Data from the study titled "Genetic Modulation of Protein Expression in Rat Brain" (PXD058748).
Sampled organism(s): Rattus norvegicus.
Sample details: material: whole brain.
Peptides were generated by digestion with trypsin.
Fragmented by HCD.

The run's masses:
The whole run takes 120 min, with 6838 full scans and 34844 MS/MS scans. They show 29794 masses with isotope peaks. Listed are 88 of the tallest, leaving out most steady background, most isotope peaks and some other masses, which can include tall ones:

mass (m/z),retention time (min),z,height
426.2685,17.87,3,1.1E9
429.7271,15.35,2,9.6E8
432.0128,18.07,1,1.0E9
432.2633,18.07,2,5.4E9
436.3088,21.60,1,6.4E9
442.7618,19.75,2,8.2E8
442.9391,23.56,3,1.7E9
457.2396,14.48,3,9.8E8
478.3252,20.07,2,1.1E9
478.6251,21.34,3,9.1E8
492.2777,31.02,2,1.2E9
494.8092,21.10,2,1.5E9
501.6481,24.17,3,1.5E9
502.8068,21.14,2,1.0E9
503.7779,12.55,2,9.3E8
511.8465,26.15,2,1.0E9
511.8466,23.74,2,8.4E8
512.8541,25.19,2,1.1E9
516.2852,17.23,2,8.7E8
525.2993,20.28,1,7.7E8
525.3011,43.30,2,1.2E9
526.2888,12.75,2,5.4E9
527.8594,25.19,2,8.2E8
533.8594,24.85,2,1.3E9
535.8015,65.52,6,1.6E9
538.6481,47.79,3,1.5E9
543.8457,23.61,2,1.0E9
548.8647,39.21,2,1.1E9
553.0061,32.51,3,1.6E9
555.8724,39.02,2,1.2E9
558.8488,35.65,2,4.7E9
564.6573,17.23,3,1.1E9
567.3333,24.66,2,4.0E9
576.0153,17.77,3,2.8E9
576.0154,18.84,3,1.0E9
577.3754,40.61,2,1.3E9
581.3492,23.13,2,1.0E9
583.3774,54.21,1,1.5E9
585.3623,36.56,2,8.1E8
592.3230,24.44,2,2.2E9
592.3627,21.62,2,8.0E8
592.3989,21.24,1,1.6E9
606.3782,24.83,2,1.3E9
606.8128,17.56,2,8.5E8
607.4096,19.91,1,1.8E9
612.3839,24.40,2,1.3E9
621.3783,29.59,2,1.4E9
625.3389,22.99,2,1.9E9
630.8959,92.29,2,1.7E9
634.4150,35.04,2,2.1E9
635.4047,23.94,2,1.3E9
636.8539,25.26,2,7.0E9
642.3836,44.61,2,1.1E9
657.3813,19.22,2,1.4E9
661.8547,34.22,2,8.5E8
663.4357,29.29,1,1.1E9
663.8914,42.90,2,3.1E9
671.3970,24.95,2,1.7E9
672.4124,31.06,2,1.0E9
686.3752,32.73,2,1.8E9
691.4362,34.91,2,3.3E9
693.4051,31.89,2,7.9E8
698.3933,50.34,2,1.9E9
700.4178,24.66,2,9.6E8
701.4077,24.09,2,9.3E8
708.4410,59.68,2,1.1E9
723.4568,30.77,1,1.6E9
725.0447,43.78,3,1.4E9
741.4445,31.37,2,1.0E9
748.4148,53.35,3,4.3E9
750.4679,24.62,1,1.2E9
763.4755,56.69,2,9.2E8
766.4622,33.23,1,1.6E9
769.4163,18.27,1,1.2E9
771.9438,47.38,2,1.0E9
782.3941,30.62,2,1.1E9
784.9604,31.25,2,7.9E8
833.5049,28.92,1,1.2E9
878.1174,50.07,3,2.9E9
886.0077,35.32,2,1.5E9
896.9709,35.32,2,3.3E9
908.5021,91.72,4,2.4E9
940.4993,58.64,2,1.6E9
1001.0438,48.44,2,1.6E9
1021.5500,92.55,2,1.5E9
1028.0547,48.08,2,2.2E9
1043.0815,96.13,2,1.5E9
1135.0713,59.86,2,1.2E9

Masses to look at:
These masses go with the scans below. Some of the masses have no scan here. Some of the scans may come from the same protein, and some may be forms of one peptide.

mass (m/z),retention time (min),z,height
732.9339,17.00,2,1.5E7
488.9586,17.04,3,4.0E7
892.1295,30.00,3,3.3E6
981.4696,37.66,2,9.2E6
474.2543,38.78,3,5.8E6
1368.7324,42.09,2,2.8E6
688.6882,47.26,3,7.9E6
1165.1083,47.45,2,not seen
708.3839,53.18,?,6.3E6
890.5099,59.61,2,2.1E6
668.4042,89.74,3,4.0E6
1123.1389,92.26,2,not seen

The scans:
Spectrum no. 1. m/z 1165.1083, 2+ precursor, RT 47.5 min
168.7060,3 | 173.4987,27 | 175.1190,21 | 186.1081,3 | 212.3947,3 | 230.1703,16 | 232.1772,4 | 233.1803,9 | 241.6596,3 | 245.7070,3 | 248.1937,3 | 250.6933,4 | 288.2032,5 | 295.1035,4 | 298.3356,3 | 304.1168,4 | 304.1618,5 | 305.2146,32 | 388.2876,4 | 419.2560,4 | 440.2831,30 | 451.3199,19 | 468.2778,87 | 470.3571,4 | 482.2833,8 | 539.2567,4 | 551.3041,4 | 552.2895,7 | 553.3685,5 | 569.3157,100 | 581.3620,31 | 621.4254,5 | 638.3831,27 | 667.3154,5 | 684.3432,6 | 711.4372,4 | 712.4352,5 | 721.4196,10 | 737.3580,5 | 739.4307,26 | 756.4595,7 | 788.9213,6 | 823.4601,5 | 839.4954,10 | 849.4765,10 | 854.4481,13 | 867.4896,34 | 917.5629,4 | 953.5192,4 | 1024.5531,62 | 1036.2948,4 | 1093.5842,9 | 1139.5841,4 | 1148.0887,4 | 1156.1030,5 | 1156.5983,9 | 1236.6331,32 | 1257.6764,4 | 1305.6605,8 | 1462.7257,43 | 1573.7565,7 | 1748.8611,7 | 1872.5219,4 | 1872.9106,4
Assignment: [TMTpro]-YLGTQPEPDAVGLDSGHIR (confidence 0.99)
Labelled peaks: 175.1190 = y1 | 288.2032 = y2 | 305.2146 = cleaved tag | 440.2831 = a1 | 468.2778 = b1 | 482.2833 = y4 | 551.3041 = y5-H2O | 552.2895 = y5-NH3 | 553.3685 = a2 | 569.3157 = y5 | 581.3620 = b2 | 638.3831 = b3 | 667.3154 = y6-NH3 | 684.3432 = y6 | 711.4372 = a4 | 721.4196 = b4-H2O | 739.4307 = b4 | 839.4954 = a5 | 849.4765 = b5-H2O | 854.4481 = y8 | 867.4896 = b5 | 953.5192 = y9 | 1024.5531 = y10 | 1093.5842 = b7 | 1139.5841 = y11 | 1156.1030 = parent-H2O²⁺ | 1156.5983 = parent-NH3²⁺ | 1236.6331 = y12 | 1305.6605 = b9 | 1462.7257 = y14 | 1573.7565 = y15-NH3 | 1748.8611 = y17

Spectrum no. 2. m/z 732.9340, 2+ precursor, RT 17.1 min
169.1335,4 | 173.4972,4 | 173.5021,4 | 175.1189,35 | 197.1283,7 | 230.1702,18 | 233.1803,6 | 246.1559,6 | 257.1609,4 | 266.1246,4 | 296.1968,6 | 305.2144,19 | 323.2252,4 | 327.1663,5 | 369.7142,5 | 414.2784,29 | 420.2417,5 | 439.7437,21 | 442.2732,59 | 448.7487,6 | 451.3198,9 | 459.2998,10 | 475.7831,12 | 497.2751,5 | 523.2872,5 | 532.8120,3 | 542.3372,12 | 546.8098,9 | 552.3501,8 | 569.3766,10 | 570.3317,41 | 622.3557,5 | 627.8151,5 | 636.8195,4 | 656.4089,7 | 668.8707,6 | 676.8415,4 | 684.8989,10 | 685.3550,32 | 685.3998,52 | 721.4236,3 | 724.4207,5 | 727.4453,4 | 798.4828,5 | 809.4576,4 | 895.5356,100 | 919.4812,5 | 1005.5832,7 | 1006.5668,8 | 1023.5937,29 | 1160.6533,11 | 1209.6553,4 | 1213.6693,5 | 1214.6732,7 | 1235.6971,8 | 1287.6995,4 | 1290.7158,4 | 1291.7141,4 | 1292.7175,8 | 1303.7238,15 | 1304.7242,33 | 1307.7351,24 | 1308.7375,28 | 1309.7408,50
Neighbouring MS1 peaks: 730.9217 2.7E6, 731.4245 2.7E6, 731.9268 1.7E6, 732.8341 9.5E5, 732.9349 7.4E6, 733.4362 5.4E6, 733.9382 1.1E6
Assignment: [TMTpro]-HQPAASPVVVR (confidence 0.99)
Labelled peaks: 169.1335 = PV-CO internal | 175.1189 = y1 | 197.1283 = PV internal | 257.1609 = y2-NH3 | 296.1968 = PVV internal | 305.2144 = cleaved tag | 327.1663 = PAAS internal | 414.2784 = a1 | 439.7437 = b6-H2O²⁺ | 442.2732 = b1 | 448.7487 = b6²⁺ | 497.2751 = b7²⁺ | 523.2872 = PAASPV internal | 542.3372 = a2 | 546.8098 = b8²⁺ | 552.3501 = y5-NH3 | 569.3766 = y5 | 570.3317 = b2 | 656.4089 = y6 | 724.4207 = parent-NH3²⁺ | 727.4453 = y7 | 798.4828 = y8 | 809.4576 = b5 | 895.5356 = y9 | 1005.5832 = y10-H2O | 1006.5668 = y10-NH3 | 1023.5937 = y10

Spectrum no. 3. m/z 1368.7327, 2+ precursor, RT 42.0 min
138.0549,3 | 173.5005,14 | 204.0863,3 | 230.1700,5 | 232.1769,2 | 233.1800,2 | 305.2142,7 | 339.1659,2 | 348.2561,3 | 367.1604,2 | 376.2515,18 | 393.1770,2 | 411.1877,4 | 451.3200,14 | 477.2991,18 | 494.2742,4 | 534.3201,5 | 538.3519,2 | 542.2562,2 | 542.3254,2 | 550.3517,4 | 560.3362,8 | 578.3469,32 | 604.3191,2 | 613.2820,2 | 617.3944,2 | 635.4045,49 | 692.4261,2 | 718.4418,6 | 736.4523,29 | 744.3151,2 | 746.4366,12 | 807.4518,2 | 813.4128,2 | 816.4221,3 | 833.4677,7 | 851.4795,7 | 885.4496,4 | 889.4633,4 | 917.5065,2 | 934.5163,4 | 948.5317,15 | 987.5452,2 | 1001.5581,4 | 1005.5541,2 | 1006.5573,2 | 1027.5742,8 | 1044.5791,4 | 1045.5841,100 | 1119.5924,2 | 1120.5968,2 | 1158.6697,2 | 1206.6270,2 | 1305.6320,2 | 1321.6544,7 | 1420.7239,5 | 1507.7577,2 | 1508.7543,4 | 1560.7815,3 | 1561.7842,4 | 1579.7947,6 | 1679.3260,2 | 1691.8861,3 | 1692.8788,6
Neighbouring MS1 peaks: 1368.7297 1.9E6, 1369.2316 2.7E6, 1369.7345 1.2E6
Assignment: [TMTpro]-ATTPASTANSDVSAIPPDTPSK[TMTpro] (confidence 0.99)
Labelled peaks: 305.2142 = cleaved tag | 348.2561 = a1 | 376.2515 = b1 | 411.1877 = PPDT internal | 451.3200 = y1 | 477.2991 = b2 | 538.3519 = y2 | 542.2562 = PASTAN internal | 550.3517 = a3 | 560.3362 = b3-H2O | 578.3469 = b3 | 617.3944 = y3-H2O | 635.4045 = y3 | 718.4418 = y4-H2O | 736.4523 = y4 | 746.4366 = b5 | 833.4677 = b6 | 851.4795 = y5 | 934.5163 = b7 | 948.5317 = y6 | 987.5452 = b8-H2O | 1005.5541 = b8 | 1006.5573 = b8 isotope | 1027.5742 = y7-H2O | 1045.5841 = y7 | 1119.5924 = b9 | 1120.5968 = b9 isotope | 1158.6697 = y8 | 1206.6270 = b10 | 1321.6544 = b11 | 1420.7239 = b12 | 1507.7577 = b13 | 1508.7543 = b13 isotope | 1560.7815 = b14-H2O | 1561.7842 = b14-H2O isotope | 1691.8861 = b15

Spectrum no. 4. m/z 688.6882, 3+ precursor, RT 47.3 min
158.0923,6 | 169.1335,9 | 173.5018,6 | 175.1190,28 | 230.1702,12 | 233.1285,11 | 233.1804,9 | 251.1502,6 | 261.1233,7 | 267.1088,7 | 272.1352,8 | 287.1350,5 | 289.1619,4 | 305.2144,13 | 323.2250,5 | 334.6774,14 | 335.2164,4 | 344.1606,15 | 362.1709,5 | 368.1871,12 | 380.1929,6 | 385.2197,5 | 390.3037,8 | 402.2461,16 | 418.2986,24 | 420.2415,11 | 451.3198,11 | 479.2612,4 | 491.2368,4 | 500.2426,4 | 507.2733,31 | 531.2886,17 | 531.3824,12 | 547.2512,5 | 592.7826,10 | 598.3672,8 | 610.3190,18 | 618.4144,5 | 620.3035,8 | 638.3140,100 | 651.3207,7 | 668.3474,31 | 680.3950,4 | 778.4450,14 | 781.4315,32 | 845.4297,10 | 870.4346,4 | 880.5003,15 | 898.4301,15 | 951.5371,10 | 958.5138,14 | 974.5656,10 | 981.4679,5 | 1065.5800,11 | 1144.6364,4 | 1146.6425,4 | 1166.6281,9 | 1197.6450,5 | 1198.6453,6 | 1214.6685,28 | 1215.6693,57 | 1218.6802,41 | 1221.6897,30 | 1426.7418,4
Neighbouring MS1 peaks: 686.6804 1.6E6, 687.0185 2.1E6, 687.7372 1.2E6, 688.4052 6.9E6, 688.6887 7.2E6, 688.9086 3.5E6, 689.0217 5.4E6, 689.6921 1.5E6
Assignment: [TMTpro]-DSMPYTNAVIHEVQR (confidence 0.99)
Labelled peaks: 158.0923 = y1-NH3 | 175.1190 = y1 | 233.1285 = PY-CO internal | 251.1502 = IH internal | 261.1233 = PY internal | 267.1088 = HE internal | 287.1350 = TNA internal | 305.2144 = cleaved tag | 334.6774 = y5²⁺ | 344.1606 = PYT-H2O internal | 362.1709 = PYT internal | 380.1929 = IHE internal | 385.2197 = y3-NH3 | 402.2461 = y3 | 420.2415 = b1 | 479.2612 = VIHE internal | 507.2733 = b2 | 531.2886 = y4 | 547.2512 = PYTNA internal | 610.3190 = a3 | 620.3035 = b3-H2O | 638.3140 = b3 | 651.3207 = y5-NH3 | 668.3474 = y5 | 781.4315 = y6 | 870.4346 = a5 | 880.5003 = y7 | 898.4301 = b5 | 951.5371 = y8 | 981.4679 = b6-H2O | 1065.5800 = y9 | 1166.6281 = y10 | 1426.7418 = y12

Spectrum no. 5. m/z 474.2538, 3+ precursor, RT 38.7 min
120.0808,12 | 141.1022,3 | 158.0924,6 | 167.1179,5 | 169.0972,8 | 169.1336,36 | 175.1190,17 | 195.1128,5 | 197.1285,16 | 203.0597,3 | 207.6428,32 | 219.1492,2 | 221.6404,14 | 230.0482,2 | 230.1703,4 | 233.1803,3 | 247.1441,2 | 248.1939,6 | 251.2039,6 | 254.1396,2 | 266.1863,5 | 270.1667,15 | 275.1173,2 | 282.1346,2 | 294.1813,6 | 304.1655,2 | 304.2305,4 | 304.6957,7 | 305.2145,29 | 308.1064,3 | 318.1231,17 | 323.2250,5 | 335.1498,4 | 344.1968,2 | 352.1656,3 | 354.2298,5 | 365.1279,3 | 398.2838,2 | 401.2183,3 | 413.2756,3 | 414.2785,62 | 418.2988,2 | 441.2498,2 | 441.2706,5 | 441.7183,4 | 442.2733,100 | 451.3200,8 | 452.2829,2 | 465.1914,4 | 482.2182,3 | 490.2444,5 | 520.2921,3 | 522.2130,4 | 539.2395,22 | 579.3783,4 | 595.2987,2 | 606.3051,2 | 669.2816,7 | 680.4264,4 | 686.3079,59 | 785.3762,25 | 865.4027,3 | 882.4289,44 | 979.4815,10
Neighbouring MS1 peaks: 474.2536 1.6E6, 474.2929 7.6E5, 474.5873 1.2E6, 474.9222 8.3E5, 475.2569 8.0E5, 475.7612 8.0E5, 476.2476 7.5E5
Assignment: [TMTpro]-HPPVFGFC[Carbamidomethyl]R (confidence 0.99)
Labelled peaks: 120.0808 = immonium F | 158.0924 = y1-NH3 | 167.1179 = PP-CO internal | 169.1336 = PV-CO internal | 175.1190 = y1 | 195.1128 = PP internal | 197.1285 = PV internal | 219.1492 = VF-CO internal | 221.6404 = b1²⁺ | 247.1441 = VF internal | 270.1667 = b2²⁺ | 294.1813 = PPV internal | 304.1655 = VFG internal | 305.2145 = cleaved tag | 308.1064 = FC[Carbamidomethyl] internal | 318.1231 = y2-NH3 | 335.1498 = y2 | 344.1968 = PVF internal | 352.1656 = FGF internal | 365.1279 = GFC[Carbamidomethyl] internal | 401.2183 = PVFG internal | 414.2785 = a1 | 441.2498 = PPVF internal | 441.7183 = y7²⁺ | 442.2733 = b1 | 465.1914 = y3-NH3 | 482.2182 = y3 | 490.2444 = y8²⁺ | 522.2130 = y4-NH3 | 539.2395 = y4 | 669.2816 = y5-NH3 | 686.3079 = y5 | 785.3762 = y6 | 865.4027 = y7-NH3 | 882.4289 = y7 | 979.4815 = y8

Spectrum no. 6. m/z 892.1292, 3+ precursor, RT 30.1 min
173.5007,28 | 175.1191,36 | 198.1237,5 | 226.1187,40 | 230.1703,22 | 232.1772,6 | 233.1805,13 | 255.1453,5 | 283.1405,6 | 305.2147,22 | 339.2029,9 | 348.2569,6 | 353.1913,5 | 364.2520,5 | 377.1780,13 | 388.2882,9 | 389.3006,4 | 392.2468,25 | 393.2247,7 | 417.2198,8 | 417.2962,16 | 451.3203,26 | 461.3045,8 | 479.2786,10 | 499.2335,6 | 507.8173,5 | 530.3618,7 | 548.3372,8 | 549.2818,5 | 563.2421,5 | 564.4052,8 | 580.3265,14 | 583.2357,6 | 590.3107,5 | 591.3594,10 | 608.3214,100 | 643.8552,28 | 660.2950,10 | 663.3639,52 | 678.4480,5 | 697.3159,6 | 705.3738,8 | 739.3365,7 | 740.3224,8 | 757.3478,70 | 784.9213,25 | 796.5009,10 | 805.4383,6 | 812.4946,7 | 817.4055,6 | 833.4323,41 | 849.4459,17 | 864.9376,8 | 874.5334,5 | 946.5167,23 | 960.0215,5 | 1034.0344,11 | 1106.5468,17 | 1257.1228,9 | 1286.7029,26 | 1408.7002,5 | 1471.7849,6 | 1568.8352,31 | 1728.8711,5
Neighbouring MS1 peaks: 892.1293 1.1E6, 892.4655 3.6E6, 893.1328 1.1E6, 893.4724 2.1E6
Assignment: [TMTpro]-SSEPQLC[Carbamidomethyl]PGGAPK[TMTpro]PPGESDR (confidence 0.99)
Labelled peaks: 175.1191 = y1 | 198.1237 = PQ-CO internal | 226.1187 = PQ internal | 283.1405 = PGGA internal | 305.2147 = cleaved tag | 339.2029 = PQL internal | 364.2520 = a1 | 377.1780 = y3 | 392.2468 = b1 | 479.2786 = b2 | 499.2335 = PQLC[Carbamidomethyl] internal | 530.3618 = PK[TMTpro] internal | 563.2421 = y5 | 580.3265 = a3 | 583.2357 = PPGESD internal | 590.3107 = b3-H2O | 608.3214 = b3 | 643.8552 = y9²⁺ | 660.2950 = y6 | 705.3738 = b4 | 739.3365 = y7-H2O | 740.3224 = y7-NH3 | 757.3478 = y7 | 784.9213 = y13²⁺ | 805.4383 = a5 | 812.4946 = PGGAPK[TMTpro] internal | 833.4323 = b5 | 864.9376 = y14²⁺ | 946.5167 = b6 | 1034.0344 = y17²⁺ | 1106.5468 = b7 | 1286.7029 = y9 | 1471.7849 = y12 | 1568.8352 = y13 | 1728.8711 = y14

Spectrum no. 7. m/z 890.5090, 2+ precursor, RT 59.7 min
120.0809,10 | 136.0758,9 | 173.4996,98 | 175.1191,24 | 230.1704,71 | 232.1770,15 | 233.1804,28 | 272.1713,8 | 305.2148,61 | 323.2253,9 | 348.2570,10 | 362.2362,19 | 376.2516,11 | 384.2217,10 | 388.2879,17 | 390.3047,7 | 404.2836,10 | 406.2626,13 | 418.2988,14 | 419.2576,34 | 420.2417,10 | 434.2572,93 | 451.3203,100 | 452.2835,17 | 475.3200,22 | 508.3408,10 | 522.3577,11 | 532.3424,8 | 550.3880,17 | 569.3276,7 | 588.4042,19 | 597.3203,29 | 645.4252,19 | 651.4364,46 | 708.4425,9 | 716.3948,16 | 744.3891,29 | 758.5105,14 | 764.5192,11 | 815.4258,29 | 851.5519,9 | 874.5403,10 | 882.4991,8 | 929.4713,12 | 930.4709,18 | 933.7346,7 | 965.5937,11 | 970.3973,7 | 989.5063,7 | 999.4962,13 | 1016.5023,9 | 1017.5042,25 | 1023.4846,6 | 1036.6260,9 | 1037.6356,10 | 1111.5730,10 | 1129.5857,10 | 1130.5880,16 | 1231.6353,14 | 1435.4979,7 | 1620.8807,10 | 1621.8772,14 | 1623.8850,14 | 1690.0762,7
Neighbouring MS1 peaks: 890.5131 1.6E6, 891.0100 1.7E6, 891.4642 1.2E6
Assignment: [TMTpro]-EYFANSITVK[TMTpro] (confidence 0.99)
Labelled peaks: 120.0809 = immonium F | 136.0758 = immonium Y | 305.2148 = cleaved tag | 406.2626 = a1 | 434.2572 = b1 | 451.3203 = y1 | 550.3880 = y2 | 569.3276 = a2 | 597.3203 = b2 | 651.4364 = y3 | 716.3948 = a3 | 744.3891 = b3 | 764.5192 = y4 | 815.4258 = b4 | 851.5519 = y5 | 929.4713 = b5 | 965.5937 = y6 | 1016.5023 = b6 | 1036.6260 = y7 | 1037.6356 = y7 isotope | 1111.5730 = b7-H2O | 1129.5857 = b7

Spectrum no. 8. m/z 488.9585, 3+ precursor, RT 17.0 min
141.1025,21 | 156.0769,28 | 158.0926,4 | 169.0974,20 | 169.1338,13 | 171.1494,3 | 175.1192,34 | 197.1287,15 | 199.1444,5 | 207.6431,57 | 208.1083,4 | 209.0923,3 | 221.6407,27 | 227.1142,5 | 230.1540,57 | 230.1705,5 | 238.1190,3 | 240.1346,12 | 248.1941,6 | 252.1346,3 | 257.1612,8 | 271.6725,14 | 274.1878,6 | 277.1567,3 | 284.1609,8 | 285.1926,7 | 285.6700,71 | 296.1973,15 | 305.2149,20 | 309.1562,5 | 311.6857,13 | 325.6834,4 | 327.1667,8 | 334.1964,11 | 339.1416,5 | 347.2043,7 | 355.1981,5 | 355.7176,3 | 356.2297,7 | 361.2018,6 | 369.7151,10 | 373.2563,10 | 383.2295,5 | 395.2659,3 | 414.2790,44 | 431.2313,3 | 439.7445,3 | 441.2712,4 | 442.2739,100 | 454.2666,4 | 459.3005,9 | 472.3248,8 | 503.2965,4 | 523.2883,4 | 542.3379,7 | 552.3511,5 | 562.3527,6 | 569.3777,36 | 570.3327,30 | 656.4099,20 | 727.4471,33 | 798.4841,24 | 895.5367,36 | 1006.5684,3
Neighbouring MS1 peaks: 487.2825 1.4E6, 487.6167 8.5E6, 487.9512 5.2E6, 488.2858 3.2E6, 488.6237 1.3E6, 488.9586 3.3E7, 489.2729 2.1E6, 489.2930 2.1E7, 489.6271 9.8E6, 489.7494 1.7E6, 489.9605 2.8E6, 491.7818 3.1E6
Same neutral mass as scan 2, in a different charge state and at about the same time. The peaks in common include scan 2's b1, b2, y1, y5, y6, y7, y8 and y9.
Assignment: [TMTpro]-HQPAASPVVVR (confidence 0.99)
Labelled peaks: 141.1025 = PA-CO internal | 158.0926 = y1-NH3 | 169.0974 = PA internal | 169.1338 = PV-CO internal | 171.1494 = VV-CO internal | 175.1192 = y1 | 197.1287 = PV internal | 199.1444 = VV internal | 221.6407 = b1²⁺ | 240.1346 = PAA internal | 257.1612 = y2-NH3 | 274.1878 = y2 | 277.1567 = b2-NH3²⁺ | 284.1609 = SPV internal | 285.1926 = y5²⁺ | 285.6700 = b2²⁺ | 296.1973 = PVV internal | 305.2149 = cleaved tag | 325.6834 = b3-NH3²⁺ | 327.1667 = PAAS internal | 334.1964 = b3²⁺ | 355.1981 = ASPV internal | 355.7176 = y7-NH3²⁺ | 356.2297 = y3-NH3 | 361.2018 = b4-NH3²⁺ | 369.7151 = b4²⁺ | 373.2563 = y3 | 383.2295 = SPVV internal | 395.2659 = PVVV internal | 414.2790 = a1 | 439.7445 = b6-H2O²⁺ | 442.2739 = b1 | 472.3248 = y4 | 503.2965 = y10-H2O²⁺ | 523.2883 = PAASPV internal | 542.3379 = a2 | 552.3511 = y5-NH3 | 569.3777 = y5 | 570.3327 = b2 | 656.4099 = y6 | 727.4471 = y7 | 798.4841 = y8 | 895.5367 = y9 | 1006.5684 = y10-NH3

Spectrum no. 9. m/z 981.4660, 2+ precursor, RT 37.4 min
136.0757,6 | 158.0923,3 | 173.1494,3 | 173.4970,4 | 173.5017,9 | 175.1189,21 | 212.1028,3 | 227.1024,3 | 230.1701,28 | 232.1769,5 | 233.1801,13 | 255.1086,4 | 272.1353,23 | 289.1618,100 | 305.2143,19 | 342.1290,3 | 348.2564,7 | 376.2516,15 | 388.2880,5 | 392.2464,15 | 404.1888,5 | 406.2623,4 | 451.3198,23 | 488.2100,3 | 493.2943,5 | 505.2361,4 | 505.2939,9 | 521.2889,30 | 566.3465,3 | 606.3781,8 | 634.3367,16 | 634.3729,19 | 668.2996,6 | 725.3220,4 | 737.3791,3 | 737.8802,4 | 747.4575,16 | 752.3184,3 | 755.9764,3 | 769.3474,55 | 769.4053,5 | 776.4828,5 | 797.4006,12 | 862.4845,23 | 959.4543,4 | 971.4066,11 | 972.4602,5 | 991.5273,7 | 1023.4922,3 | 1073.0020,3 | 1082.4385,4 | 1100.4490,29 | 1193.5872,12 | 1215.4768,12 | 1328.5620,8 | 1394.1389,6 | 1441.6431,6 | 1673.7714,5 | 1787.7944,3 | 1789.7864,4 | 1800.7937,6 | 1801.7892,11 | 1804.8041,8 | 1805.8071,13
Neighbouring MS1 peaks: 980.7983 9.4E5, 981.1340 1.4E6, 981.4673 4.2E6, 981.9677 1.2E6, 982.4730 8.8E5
Assignment: [TMTpro]-SEILDESDTYTDNR (confidence 0.99)
Labelled peaks: 136.0757 = immonium Y | 158.0923 = y1-NH3 | 175.1189 = y1 | 272.1353 = y2-NH3 | 289.1618 = y2 | 305.2143 = cleaved tag | 392.2464 = b1 | 404.1888 = y3 | 488.2100 = y4-NH3 | 493.2943 = a2 | 505.2361 = y4 | 521.2889 = b2 | 606.3781 = a3 | 634.3729 = b3 | 668.2996 = y5 | 747.4575 = b4 | 752.3184 = y6-NH3 | 769.3474 = y6 | 862.4845 = b5 | 971.4066 = y8 | 972.4602 = parent-H2O²⁺ | 991.5273 = b6 | 1082.4385 = y9-H2O | 1100.4490 = y9 | 1193.5872 = b8 | 1215.4768 = y10 | 1328.5620 = y11 | 1441.6431 = y12 | 1673.7714 = b12

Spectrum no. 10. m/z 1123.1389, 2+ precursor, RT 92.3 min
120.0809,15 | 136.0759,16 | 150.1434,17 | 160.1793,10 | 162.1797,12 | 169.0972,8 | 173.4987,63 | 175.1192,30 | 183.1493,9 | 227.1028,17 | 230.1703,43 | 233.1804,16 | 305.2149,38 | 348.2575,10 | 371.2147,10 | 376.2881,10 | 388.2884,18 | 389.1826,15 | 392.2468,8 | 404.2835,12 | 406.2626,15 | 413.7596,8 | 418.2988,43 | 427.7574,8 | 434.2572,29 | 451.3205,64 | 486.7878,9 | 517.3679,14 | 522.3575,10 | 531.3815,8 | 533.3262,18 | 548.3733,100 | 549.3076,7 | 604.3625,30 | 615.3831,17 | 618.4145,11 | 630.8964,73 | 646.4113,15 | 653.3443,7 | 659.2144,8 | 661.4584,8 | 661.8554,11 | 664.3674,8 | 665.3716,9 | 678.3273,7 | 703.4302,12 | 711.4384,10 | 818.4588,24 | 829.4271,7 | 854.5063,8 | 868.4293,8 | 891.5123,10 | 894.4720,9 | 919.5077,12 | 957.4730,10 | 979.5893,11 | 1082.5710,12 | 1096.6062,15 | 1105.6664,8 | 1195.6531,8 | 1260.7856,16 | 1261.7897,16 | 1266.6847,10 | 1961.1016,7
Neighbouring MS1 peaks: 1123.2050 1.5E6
Assignment: [TMTpro]-EVAVDTYLAGFNLPK[TMTpro] (confidence 0.99)
Labelled peaks: 120.0809 = immonium F | 136.0759 = immonium Y | 305.2149 = cleaved tag | 406.2626 = a1 | 434.2572 = b1 | 451.3205 = y1 | 533.3262 = b2 | 548.3733 = y2 | 604.3625 = b3 | 661.4584 = y3 | 703.4302 = b4 | 818.4588 = b5 | 891.5123 = a6 | 919.5077 = b6 | 979.5893 = y6 | 1082.5710 = b7 | 1195.6531 = b8 | 1266.6847 = b9

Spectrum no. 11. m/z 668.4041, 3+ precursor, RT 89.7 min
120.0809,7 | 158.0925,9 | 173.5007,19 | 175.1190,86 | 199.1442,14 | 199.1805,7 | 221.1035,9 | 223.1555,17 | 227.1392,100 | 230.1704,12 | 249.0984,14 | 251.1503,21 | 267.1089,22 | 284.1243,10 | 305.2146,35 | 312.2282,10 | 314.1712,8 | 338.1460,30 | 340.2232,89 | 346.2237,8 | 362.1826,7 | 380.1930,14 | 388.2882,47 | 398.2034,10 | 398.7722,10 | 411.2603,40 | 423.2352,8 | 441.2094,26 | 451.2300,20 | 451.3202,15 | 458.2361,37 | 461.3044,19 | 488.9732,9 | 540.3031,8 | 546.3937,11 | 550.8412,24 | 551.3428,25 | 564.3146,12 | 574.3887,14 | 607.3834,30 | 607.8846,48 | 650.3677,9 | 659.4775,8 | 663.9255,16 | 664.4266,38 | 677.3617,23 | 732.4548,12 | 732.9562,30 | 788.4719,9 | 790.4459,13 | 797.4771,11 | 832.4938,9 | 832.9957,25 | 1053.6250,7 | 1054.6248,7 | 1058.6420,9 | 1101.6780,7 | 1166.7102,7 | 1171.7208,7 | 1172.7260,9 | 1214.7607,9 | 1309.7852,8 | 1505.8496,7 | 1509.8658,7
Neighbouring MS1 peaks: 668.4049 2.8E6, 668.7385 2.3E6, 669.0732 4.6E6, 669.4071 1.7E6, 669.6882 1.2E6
Assignment: [Acetyl]-ALLAEHLLK[TMTpro]PLPADR (confidence 0.99)
Labelled peaks: 158.0925 = y1-NH3 | 175.1190 = y1 | 199.1442 = a2 | 223.1555 = HL-CO internal | 227.1392 = b2 | 249.0984 = EH-H2O internal | 251.1503 = HL internal | 267.1089 = EH internal | 284.1243 = PAD internal | 305.2146 = cleaved tag | 312.2282 = a3 | 314.1712 = LAE internal | 338.1460 = AEH internal | 340.2232 = b3 | 362.1826 = EHL-H2O internal | 380.1930 = EHL internal | 411.2603 = b4 | 441.2094 = y4-NH3 | 451.2300 = LAEH internal | 458.2361 = y4 | 540.3031 = b5 | 546.3937 = LK[TMTpro] internal | 550.8412 = y7²⁺ | 551.3428 = y7²⁺ isotope | 607.3834 = y8²⁺ | 650.3677 = y6-H2O | 659.4775 = LLK[TMTpro] internal | 663.9255 = y9²⁺ | 677.3617 = b6 | 732.4548 = y10²⁺ | 790.4459 = b7 | 832.4938 = y12²⁺

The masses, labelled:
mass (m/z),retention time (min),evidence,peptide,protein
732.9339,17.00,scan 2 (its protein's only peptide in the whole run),[TMTpro]-HQPAASPVVVR,Mobp (rests on one peptide)
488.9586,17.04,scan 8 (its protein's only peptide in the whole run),[TMTpro]-HQPAASPVVVR,Mobp (rests on one peptide)
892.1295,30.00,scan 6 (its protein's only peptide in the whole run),[TMTpro]-SSEPQLC[Carbamidomethyl]PGGAPK[TMTpro]PPGESDR,Sh2d3c (rests on one peptide)
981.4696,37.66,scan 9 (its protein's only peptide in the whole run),[TMTpro]-SEILDESDTYTDNR,Cnnm4 (rests on one peptide)
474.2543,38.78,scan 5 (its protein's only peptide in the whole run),[TMTpro]-HPPVFGFC[Carbamidomethyl]R,Hrgl1 (rests on one peptide)
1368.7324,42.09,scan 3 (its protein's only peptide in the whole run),[TMTpro]-ATTPASTANSDVSAIPPDTPSK[TMTpro],Spag9 (rests on one peptide)
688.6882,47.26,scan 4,[TMTpro]-DSMPYTNAVIHEVQR,Cyp2j3
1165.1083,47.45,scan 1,[TMTpro]-YLGTQPEPDAVGLDSGHIR,Tst
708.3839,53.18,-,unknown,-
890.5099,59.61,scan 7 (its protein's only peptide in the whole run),[TMTpro]-EYFANSITVK[TMTpro],Dnajc28 (rests on one peptide)
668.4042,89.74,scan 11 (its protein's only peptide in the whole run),[Acetyl]-ALLAEHLLK[TMTpro]PLPADR,GLTP (rests on one peptide)
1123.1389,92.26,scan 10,[TMTpro]-EVAVDTYLAGFNLPK[TMTpro],Cyp2j3

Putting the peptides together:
- Scans 4 and 10: 2 peptides of Cytochrome P450 2J3 (Cyp2j3, P51590). These scans cover residues 357-371 and 383-397 of its 502 residues.